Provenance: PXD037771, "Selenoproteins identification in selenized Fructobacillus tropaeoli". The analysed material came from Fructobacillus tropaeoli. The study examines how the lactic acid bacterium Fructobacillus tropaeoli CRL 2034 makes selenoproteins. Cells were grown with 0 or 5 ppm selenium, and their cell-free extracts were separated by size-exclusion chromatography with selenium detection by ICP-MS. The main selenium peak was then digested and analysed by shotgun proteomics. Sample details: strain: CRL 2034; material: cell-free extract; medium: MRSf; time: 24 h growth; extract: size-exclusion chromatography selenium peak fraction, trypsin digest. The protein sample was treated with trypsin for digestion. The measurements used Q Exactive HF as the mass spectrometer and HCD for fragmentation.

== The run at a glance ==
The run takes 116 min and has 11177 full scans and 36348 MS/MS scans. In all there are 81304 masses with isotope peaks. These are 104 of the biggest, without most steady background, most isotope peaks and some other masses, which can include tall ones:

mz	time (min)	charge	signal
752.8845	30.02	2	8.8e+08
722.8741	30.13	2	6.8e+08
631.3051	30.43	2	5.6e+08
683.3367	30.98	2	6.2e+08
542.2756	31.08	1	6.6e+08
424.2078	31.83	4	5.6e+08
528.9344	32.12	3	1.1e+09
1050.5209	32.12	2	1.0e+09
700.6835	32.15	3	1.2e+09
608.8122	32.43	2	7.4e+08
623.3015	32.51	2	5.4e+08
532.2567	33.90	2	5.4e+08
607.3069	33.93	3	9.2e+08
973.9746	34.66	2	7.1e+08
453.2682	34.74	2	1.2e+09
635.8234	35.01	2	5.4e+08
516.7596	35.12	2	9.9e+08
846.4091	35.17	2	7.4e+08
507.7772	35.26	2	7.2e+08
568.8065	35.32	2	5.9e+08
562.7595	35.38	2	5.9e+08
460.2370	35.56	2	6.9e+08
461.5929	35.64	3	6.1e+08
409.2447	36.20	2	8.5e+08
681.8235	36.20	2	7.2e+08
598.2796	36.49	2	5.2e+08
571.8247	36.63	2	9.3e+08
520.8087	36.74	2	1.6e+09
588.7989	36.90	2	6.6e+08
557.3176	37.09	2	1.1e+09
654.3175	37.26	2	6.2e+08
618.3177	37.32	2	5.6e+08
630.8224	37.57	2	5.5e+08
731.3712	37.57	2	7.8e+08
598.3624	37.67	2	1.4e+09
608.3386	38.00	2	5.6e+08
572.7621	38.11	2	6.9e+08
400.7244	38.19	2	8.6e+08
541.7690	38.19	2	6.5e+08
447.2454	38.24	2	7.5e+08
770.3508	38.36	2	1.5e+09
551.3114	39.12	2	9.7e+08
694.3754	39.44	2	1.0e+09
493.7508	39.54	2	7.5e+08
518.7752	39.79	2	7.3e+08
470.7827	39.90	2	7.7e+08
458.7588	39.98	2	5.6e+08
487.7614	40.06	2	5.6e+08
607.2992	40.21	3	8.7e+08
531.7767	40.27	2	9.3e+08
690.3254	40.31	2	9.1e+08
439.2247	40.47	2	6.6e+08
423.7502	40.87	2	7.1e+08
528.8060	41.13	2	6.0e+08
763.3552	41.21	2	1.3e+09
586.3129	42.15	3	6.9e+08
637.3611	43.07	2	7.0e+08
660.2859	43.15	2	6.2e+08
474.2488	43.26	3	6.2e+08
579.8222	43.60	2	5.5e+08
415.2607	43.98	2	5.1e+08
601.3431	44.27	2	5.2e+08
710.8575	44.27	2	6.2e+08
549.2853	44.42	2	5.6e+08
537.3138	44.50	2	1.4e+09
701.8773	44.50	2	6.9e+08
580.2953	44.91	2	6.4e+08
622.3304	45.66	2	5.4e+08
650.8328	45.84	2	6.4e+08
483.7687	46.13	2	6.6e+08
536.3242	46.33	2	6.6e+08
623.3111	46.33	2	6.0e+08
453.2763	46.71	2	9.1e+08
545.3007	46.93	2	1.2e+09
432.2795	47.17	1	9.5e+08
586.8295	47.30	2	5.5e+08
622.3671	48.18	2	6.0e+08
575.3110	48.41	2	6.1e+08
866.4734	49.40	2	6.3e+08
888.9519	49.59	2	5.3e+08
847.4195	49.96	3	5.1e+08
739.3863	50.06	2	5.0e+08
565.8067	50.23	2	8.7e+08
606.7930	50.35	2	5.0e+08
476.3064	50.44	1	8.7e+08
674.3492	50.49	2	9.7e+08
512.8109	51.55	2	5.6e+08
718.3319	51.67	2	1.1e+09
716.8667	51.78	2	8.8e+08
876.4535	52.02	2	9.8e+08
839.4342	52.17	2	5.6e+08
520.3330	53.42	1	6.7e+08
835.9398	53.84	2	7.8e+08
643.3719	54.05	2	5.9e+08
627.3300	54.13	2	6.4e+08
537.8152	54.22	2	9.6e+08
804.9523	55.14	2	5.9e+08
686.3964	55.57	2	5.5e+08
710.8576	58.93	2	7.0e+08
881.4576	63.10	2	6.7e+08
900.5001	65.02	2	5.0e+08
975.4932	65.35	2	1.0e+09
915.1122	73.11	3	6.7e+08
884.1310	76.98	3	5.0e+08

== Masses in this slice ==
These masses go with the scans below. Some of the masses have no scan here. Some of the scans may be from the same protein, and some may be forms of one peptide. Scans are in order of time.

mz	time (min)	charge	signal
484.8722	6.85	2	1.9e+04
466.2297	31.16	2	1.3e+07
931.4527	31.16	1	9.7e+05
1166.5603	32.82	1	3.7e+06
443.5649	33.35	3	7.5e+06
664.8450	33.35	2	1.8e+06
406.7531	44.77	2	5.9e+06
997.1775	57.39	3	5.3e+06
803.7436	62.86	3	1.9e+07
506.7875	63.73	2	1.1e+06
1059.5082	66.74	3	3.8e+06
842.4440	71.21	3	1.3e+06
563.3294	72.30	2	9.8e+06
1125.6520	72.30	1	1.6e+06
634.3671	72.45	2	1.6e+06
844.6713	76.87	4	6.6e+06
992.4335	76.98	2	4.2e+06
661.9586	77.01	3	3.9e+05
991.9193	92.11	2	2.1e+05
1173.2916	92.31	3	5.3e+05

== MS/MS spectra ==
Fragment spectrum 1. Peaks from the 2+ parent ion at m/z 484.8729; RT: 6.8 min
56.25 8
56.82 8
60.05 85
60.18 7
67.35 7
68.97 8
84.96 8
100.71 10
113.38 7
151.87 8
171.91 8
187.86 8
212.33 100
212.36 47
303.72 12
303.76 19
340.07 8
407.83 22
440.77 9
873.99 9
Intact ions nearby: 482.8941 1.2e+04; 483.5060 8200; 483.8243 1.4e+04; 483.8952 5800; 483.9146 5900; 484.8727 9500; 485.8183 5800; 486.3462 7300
Assigned peaks: -
Ranked matches: unknown

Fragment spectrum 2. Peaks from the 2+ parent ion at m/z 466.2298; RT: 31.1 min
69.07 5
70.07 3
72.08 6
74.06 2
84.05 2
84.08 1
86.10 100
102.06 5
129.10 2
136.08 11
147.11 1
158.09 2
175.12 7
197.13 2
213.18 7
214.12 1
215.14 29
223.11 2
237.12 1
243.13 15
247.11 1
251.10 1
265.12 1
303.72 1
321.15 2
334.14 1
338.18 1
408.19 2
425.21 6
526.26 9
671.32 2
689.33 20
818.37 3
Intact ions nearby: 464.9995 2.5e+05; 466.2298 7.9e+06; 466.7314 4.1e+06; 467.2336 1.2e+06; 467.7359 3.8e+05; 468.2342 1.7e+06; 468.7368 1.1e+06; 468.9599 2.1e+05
Assigned peaks: 175.12 -> y1+ +R, 338.18 -> y2+ +Y, 425.21 -> y3+ +S, 526.26 -> y4+ +T, 689.33 -> y5+ +Y, 818.37 -> y6+ +E, 243.13 -> b2+ +IE, 158.09 -> y1-NH3+, 321.15 -> y2-NH3+, 408.19 -> y3-NH3+, 671.32 -> y5-H2O+, 215.14 -> a2+, 223.11 -> int(SY-CO), 237.12 -> int(YT-CO), 247.11 -> int(YT-H2O), 251.10 -> int(SY), 265.12 -> int(YT), 74.06 -> Imm-T, 84.05 -> Imm-E-H2O, 86.10 -> Imm-L/I, 102.06 -> Imm-E, 136.08 -> Imm-Y
Ranked matches:
1. IEYTSYR [0.99]
From: Glutamine synthetase (FTRO_0021440, A0A3F3GY18)

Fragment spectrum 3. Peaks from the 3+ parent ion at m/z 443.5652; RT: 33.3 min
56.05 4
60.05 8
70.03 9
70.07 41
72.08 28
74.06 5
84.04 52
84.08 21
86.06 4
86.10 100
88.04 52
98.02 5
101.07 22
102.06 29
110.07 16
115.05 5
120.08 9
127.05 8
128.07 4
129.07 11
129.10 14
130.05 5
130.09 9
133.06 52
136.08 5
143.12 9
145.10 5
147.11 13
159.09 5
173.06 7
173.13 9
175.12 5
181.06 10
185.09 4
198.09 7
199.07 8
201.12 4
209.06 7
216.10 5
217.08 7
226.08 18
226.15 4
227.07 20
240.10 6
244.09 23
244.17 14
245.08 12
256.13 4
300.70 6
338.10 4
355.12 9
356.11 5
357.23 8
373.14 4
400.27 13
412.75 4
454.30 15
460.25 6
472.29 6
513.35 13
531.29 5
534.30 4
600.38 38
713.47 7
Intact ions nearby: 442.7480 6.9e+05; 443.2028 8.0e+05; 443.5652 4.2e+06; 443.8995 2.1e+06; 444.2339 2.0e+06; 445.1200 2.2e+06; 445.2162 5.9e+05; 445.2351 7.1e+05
Assigned peaks: 147.11 -> y1+ +K, 74.06 -> y1++, 244.17 -> y2+ +P, 400.27 -> y3+ +R, 513.35 -> y4+ +L, 600.38 -> y5+ +S, 300.70 -> y5++, 713.47 -> y6+ +L, 244.09 -> b2+ +DQ, 129.10 -> y1-H2O+, 130.09 -> y1-NH3+, 226.15 -> y2-H2O+, 412.75 -> y7-H2O++, 534.30 -> y9-H2O++, 226.08 -> b2-H2O+, 227.07 -> b2-NH3+, 355.12 -> b3-NH3+, 88.04 -> a1+, 216.10 -> a2+, 173.13 -> int(LS-CO), 201.12 -> int(LS), 217.08 -> int(DE-CO), 245.08 -> int(DE), 373.14 -> int(QDE), 60.05 -> Imm-S, 70.07 -> Imm-P, 84.04 -> Imm-E-H2O, 84.08 -> Imm-K-NH3, 86.10 -> Imm-L/I, 101.07 -> Imm-Q, 102.06 -> Imm-E
Ranked matches:
1. DQQDELSLRPK [0.99]
From: Holliday junction branch migration complex subunit RuvB (ruvB, A0ABM9MPX6)

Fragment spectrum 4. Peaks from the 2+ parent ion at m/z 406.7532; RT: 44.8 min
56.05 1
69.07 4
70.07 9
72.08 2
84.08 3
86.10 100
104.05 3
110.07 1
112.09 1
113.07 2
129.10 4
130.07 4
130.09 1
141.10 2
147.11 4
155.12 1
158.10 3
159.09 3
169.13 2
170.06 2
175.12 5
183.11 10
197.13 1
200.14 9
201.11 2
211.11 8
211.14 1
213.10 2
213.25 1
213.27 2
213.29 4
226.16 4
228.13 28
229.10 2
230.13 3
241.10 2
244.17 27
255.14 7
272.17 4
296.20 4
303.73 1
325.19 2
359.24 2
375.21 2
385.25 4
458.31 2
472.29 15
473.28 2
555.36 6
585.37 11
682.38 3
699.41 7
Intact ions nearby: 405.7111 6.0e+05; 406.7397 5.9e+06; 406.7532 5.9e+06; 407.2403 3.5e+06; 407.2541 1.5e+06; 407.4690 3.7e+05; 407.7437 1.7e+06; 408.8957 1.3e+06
Assigned peaks: 175.12 -> y1+ +R, 272.17 -> y2+ +P, 385.25 -> y3+ +L, 585.37 -> y5+ +SI, 228.13 -> b2+ +VQ, 255.14 -> y2-NH3+, 211.11 -> b2-NH3+, 200.14 -> a2+, 211.14 -> int(LP), 70.07 -> Imm-P, 72.08 -> Imm-V, 86.10 -> Imm-L/I, 112.09 -> Imm-R-NH3
Ranked matches:
1. VQSILPR [0.80]
2. VQISLPR [0.10]
Two adjacent residues could be the other way round.
From: Uncharacterized protein (R53137_KAKDMLNK_01557, A0ABM9N1V5), if the peptide is right

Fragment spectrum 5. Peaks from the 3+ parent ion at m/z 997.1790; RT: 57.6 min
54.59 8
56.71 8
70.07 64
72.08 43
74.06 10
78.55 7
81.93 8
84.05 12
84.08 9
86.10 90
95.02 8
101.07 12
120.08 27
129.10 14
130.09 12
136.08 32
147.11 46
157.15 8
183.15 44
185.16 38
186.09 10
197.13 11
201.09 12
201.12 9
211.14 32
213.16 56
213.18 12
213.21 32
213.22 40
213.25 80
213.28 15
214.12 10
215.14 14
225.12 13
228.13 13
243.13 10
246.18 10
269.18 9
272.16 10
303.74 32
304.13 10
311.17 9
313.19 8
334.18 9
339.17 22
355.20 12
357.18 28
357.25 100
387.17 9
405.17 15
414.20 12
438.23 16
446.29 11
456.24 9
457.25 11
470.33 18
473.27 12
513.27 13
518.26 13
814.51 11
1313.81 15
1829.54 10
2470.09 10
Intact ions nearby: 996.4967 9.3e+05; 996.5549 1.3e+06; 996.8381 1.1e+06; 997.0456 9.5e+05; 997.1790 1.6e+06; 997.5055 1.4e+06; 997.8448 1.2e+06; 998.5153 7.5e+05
Assigned peaks: -
Ranked matches: not identified

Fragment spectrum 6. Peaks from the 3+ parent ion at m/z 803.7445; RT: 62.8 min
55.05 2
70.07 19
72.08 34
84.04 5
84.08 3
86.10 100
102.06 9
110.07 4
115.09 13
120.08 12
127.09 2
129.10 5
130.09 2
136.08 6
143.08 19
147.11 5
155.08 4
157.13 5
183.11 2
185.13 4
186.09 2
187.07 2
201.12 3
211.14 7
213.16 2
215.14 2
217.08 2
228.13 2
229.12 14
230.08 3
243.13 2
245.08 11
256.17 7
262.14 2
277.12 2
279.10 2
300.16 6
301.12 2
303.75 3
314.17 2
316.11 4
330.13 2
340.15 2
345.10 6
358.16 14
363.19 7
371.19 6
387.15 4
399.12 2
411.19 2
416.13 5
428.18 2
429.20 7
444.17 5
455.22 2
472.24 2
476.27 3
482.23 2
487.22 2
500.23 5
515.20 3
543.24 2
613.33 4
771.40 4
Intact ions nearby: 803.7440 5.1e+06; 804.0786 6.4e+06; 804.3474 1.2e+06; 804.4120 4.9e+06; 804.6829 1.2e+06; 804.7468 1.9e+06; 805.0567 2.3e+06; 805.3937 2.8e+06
Assigned peaks: 147.11 -> y1+ +K, 262.14 -> y2+ +D, 363.19 -> y3+ +T, 476.27 -> y4+ +I, 771.40 -> y7+ +GTH, 143.08 -> b2+ +AA, 256.17 -> b3+ +L, 371.19 -> b4+ +D, 500.23 -> b5+ +E, 129.10 -> y1-H2O+, 130.09 -> y1-NH3+, 482.23 -> b5-H2O+, 115.09 -> a2+, 472.24 -> a5+, 157.13 -> int(AL-CO), 185.13 -> int(AL), 186.09 -> int(AN), 187.07 -> int(DA), 201.12 -> int(LD-CO), 213.16 -> int(VI), 215.14 -> int(IT), 217.08 -> int(TD), 229.12 -> int(LD), 230.08 -> int(ND), 243.13 -> int(EL), 245.08 -> int(DE), 300.16 -> int(ALD), 301.12 -> int(AND), 314.17 -> int(ELA), 330.13 -> int(DDV), 340.15 -> int(LDE-H2O), 345.10 -> int(NDD), 358.16 -> int(LDE), 429.20 -> int(ALDE), 444.17 -> int(NDDV), 72.08 -> Imm-V, 84.04 -> Imm-E-H2O, 84.08 -> Imm-K-NH3, 86.10 -> Imm-L/I, 102.06 -> Imm-E, 110.07 -> Imm-H
Ranked matches:
1. AALDELANDDVVIDAIGTHITDK [0.90]
From: Glutamine synthetase (FTRO_0021440, A0A3F3GY18)

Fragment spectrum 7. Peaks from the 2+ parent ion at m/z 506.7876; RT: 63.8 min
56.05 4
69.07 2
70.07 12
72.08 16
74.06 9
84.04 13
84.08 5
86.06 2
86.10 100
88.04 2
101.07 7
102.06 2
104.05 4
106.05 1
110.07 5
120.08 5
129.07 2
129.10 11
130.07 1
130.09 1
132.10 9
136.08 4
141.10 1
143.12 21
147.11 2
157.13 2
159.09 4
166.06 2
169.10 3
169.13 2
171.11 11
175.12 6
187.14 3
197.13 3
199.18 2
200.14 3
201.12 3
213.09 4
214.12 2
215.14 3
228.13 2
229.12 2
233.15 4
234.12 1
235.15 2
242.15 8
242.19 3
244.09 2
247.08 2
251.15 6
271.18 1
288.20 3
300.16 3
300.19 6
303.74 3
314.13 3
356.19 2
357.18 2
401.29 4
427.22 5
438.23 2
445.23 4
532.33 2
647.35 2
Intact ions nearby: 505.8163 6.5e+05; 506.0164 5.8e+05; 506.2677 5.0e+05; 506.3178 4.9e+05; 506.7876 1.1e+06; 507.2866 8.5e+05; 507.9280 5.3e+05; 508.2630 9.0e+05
Assigned peaks: 132.10 -> y1+ +L, 233.15 -> y2+ +T, 445.23 -> y4+ +PD, 129.07 -> b2+ +AG, 242.15 -> b3+ +I, 215.14 -> y2-H2O+, 427.22 -> y4-H2O+, 438.23 -> b5-NH3+, 101.07 -> a2+, 143.12 -> int(GI-CO), 171.11 -> int(GI), 200.14 -> int(NL-CO), 213.09 -> int(PD), 214.12 -> int(VN), 228.13 -> int(NL), 314.13 -> int(PDT), 70.07 -> Imm-P, 72.08 -> Imm-V, 74.06 -> Imm-T, 86.10 -> Imm-L/I, 88.04 -> Imm-D
Ranked matches:
1. AGIVNLPDTL [0.60]
From: Glutamine synthetase (FTRO_0021440, A0A3F3GY18), if the peptide is right

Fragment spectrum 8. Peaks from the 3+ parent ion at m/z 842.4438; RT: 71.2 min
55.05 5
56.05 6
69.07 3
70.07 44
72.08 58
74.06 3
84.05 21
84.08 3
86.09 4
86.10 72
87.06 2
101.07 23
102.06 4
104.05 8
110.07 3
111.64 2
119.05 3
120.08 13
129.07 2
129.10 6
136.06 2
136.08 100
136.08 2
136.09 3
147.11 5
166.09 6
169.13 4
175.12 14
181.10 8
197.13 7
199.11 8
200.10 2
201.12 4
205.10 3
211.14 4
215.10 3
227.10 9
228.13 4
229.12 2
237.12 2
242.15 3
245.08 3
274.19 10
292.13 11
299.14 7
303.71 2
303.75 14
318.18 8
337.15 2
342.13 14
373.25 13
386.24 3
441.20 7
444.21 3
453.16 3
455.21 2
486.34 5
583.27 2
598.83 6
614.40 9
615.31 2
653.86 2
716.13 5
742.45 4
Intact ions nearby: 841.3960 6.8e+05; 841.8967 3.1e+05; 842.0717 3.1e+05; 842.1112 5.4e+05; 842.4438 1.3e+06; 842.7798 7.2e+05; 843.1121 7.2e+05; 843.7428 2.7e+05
Assigned peaks: 175.12 -> y1+ +R, 274.19 -> y2+ +V, 373.25 -> y3+ +V, 486.34 -> y4+ +I, 614.40 -> y5+ +Q, 742.45 -> y6+ +Q, 598.83 -> y10++, 205.10 -> b2+ +FG, 318.18 -> b3+ +I, 653.86 -> y11-H2O++, 615.31 -> b6-NH3+, 199.11 -> int(PE-CO), 201.12 -> int(SL), 227.10 -> int(PE), 228.13 -> int(IN), 229.12 -> int(DL), 242.15 -> int(LQ), 245.08 -> int(ED), 292.13 -> int(YQ), 342.13 -> int(PED), 444.21 -> int(NSLE), 583.27 -> int(PEDLQ), 70.07 -> Imm-P, 72.08 -> Imm-V, 84.05 -> Imm-E-H2O, 86.10 -> Imm-L/I, 87.06 -> Imm-N, 101.07 -> Imm-Q, 102.06 -> Imm-E, 120.08 -> Imm-F, 136.08 -> Imm-Y
Ranked matches:
1. FGIINSLEYYQPEDLQQIVVR isolated at M+1 [0.80]
From: Holliday junction branch migration complex subunit RuvB (ruvB, A0ABM9MPX6), if the peptide is right

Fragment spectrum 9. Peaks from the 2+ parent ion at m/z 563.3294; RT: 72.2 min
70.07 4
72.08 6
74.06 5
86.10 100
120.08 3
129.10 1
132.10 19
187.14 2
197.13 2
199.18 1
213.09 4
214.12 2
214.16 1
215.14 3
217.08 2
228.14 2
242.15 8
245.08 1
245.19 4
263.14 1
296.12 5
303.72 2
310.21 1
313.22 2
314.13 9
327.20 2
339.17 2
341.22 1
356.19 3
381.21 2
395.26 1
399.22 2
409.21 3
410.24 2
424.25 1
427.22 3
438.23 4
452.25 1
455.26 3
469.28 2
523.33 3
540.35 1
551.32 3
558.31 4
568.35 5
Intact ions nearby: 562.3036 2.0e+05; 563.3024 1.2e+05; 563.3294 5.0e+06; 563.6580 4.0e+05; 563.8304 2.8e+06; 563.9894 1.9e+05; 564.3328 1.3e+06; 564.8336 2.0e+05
Assigned peaks: 132.10 -> y1+ +L, 245.19 -> y2+ +L, 558.31 -> y5+ +PDT, 242.15 -> b3+ +AGI, 341.22 -> b4+ +V, 455.26 -> b5+ +N, 568.35 -> b6+ +L, 438.23 -> b5-NH3+, 551.32 -> b6-NH3+, 214.16 -> a3+, 313.22 -> a4+, 540.35 -> a6+, 187.14 -> int(TL-CO), 197.13 -> int(TL-H2O), 213.09 -> int(PD), 214.12 -> int(VN), 215.14 -> int(TL), 217.08 -> int(DT), 228.14 -> int(NL), 296.12 -> int(PDT-H2O), 314.13 -> int(PDT), 327.20 -> int(IVN), 424.25 -> int(VNLP), 427.22 -> int(LPDT), 70.07 -> Imm-P, 72.08 -> Imm-V, 74.06 -> Imm-T, 86.10 -> Imm-L/I
Ranked matches:
1. AGIVNLPDTLL [0.99]
From: Glutamine synthetase (FTRO_0021440, A0A3F3GY18)

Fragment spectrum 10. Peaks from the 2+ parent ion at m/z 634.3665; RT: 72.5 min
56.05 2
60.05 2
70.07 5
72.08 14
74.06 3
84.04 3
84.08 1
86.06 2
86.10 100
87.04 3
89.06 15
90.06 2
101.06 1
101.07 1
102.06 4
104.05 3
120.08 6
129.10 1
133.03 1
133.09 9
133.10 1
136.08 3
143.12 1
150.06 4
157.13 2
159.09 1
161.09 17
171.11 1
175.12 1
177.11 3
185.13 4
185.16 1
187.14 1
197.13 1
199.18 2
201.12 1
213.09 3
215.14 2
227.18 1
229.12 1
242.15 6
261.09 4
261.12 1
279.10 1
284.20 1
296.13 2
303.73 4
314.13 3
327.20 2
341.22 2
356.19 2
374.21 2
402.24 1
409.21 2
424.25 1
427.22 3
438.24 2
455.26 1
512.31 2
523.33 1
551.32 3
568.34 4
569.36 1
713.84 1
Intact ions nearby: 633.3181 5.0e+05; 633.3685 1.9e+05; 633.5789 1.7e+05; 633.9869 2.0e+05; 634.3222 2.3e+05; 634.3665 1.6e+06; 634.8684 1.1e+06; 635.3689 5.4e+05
Compared with scan 9, this peptide measures about 142.07 Da heavier. Recurring here: that scan's b3+, b4+, b5+ and b6+.
Assigned peaks: 90.06 -> y1+ +A, 161.09 -> y2+ +A, 242.15 -> b3+ +AGI, 341.22 -> b4+ +V, 455.26 -> b5+ +N, 568.34 -> b6+ +L, 438.24 -> b5-NH3+, 551.32 -> b6-NH3+, 101.07 -> a2+, 143.12 -> int(GI-CO), 157.13 -> int(LA-CO), 171.11 -> int(GI), 185.13 -> int(LA), 187.14 -> int(TL-CO), 197.13 -> int(TL-H2O), 199.18 -> int(LL-CO), 213.09 -> int(PD), 215.14 -> int(TL), 227.18 -> int(LL), 296.13 -> int(PDT-H2O), 314.13 -> int(PDT), 327.20 -> int(IVN), 70.07 -> Imm-P, 72.08 -> Imm-V, 74.06 -> Imm-T, 86.10 -> Imm-L/I
Ranked matches:
1. AGIVNLPDTLLAA [0.99]
From: Glutamine synthetase (FTRO_0021440, A0A3F3GY18)

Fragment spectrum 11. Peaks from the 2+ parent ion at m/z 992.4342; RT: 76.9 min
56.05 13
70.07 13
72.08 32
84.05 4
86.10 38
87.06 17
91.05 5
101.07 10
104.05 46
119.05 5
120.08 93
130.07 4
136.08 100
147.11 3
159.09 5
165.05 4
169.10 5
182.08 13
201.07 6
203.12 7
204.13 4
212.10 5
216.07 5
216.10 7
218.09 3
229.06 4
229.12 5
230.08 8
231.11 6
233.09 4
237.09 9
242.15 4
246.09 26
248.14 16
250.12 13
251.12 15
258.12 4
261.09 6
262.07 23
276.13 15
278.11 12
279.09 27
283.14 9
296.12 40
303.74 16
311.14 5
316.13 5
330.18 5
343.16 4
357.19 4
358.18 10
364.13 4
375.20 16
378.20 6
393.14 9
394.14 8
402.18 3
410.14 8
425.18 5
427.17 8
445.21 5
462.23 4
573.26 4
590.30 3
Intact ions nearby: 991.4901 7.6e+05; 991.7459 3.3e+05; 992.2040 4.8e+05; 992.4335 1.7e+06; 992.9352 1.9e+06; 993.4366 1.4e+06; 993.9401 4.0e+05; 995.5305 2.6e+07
Assigned peaks: 182.08 -> y1+ +Y, 296.12 -> y2+ +N, 427.17 -> y3+ +M, 276.13 -> b2+ +QF, 375.20 -> b3+ +V, 462.23 -> b4+ +S, 590.30 -> b5+ +Q, 278.11 -> y2-H2O+, 410.14 -> y3-NH3+, 258.12 -> b2-H2O+, 357.19 -> b3-H2O+, 358.18 -> b3-NH3+, 445.21 -> b4-NH3+, 101.07 -> a1+, 248.14 -> a2+, 216.10 -> int(SQ), 218.09 -> int(MN-CO), 229.12 -> int(LD), 230.08 -> int(DN), 246.09 -> int(MN), 283.14 -> int(YF-CO), 311.14 -> int(YF), 343.16 -> int(LDN), 393.14 -> int(DNY), 402.18 -> int(SQW), 425.18 -> int(NYF), 72.08 -> Imm-V, 84.05 -> Imm-E-H2O, 86.10 -> Imm-L/I, 87.06 -> Imm-N, 104.05 -> Imm-M, 120.08 -> Imm-F, 136.08 -> Imm-Y, 159.09 -> Imm-W
Ranked matches:
1. QFVSQWELDNYFMNY [0.99]
From: Glutamine synthetase (FTRO_0021440, A0A3F3GY18)

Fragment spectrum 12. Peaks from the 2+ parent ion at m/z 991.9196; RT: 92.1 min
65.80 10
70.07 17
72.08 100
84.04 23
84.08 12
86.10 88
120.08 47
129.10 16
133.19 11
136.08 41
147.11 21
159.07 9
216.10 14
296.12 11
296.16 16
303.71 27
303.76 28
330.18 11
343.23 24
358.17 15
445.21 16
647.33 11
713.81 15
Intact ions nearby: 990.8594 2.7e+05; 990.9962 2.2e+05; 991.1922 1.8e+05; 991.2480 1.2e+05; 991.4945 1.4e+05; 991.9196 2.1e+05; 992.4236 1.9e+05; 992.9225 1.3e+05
Assigned peaks: 296.12 -> y2+ +NY, 358.17 -> b3+ +(pyro)-QFV, 445.21 -> b4+ +S, 84.04 -> a1+, 330.18 -> a3+, 216.10 -> int(SQ), 72.08 -> Imm-V, 86.10 -> Imm-L/I, 120.08 -> Imm-F, 136.08 -> Imm-Y
Ranked matches:
1. (pyro)-QFVSQWELDNYFM(ox)NY [0.60]
From: Glutamine synthetase (FTRO_0021440, A0A3F3GY18), if the peptide is right

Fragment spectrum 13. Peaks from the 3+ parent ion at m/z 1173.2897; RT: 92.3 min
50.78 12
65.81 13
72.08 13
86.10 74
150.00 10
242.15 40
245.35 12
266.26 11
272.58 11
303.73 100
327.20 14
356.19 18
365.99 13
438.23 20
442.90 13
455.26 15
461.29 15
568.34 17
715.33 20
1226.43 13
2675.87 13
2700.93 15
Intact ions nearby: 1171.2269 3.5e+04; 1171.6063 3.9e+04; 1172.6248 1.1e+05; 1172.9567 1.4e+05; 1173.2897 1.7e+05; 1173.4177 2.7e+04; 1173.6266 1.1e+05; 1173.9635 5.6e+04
Assigned peaks: 242.15 -> b3+ +AGI, 455.26 -> b5+ +VN, 568.34 -> b6+ +L, 438.23 -> b5-NH3+, 327.20 -> int(IVN), 72.08 -> Imm-V, 86.10 -> Imm-L/I
Ranked matches:
1. AGIVNLPDTLLAALDELANDDVVIDAIGTHITDK isolated at M+2 [0.60]
From: Glutamine synthetase (FTRO_0021440, A0A3F3GY18), if the peptide is right

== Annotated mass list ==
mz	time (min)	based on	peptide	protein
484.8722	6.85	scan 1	unknown	-
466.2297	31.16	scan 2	IEYTSYR	Glutamine synthetase (A0A3F3GY18)
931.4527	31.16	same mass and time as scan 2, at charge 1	IEYTSYR	Glutamine synthetase (A0A3F3GY18)
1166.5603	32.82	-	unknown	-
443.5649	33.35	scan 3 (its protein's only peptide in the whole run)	DQQDELSLRPK	ruvB (rests on one peptide)
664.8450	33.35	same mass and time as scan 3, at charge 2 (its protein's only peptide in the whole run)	DQQDELSLRPK	ruvB (rests on one peptide)
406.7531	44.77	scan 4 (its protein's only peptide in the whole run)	VQSILPR (uncertain)	Uncharacterized protein (A0ABM9N1V5), if the peptide is right (rests on one peptide)
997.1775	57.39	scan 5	unknown	-
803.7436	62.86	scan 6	AALDELANDDVVIDAIGTHITDK	Glutamine synthetase (A0A3F3GY18)
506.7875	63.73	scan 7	AGIVNLPDTL (uncertain)	Glutamine synthetase (A0A3F3GY18), if the peptide is right
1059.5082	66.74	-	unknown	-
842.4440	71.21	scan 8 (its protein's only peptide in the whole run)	FGIINSLEYYQPEDLQQIVVR isolated at M+1 (uncertain)	ruvB, if the peptide is right (rests on one peptide)
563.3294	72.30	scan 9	AGIVNLPDTLL	Glutamine synthetase (A0A3F3GY18)
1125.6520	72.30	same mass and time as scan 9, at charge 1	AGIVNLPDTLL	Glutamine synthetase (A0A3F3GY18)
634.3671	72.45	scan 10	AGIVNLPDTLLAA	Glutamine synthetase (A0A3F3GY18)
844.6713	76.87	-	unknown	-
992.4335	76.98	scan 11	QFVSQWELDNYFMNY	Glutamine synthetase (A0A3F3GY18)
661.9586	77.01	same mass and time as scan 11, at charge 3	QFVSQWELDNYFMNY	Glutamine synthetase (A0A3F3GY18)
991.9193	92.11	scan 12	(pyro)-QFVSQWELDNYFM(ox)NY (uncertain)	Glutamine synthetase (A0A3F3GY18), if the peptide is right
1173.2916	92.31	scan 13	AGIVNLPDTLLAALDELANDDVVIDAIGTHITDK isolated at M+2 (uncertain)	Glutamine synthetase (A0A3F3GY18), if the peptide is right

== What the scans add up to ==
- Scans 2, 6, 9, 10 and 11: 5 peptides of Glutamine synthetase (FTRO_0021440, A0A3F3GY18). These scans cover residues 389-422 and 429-450 of its 450 residues. Scans 7, 12 and 13 may belong here too.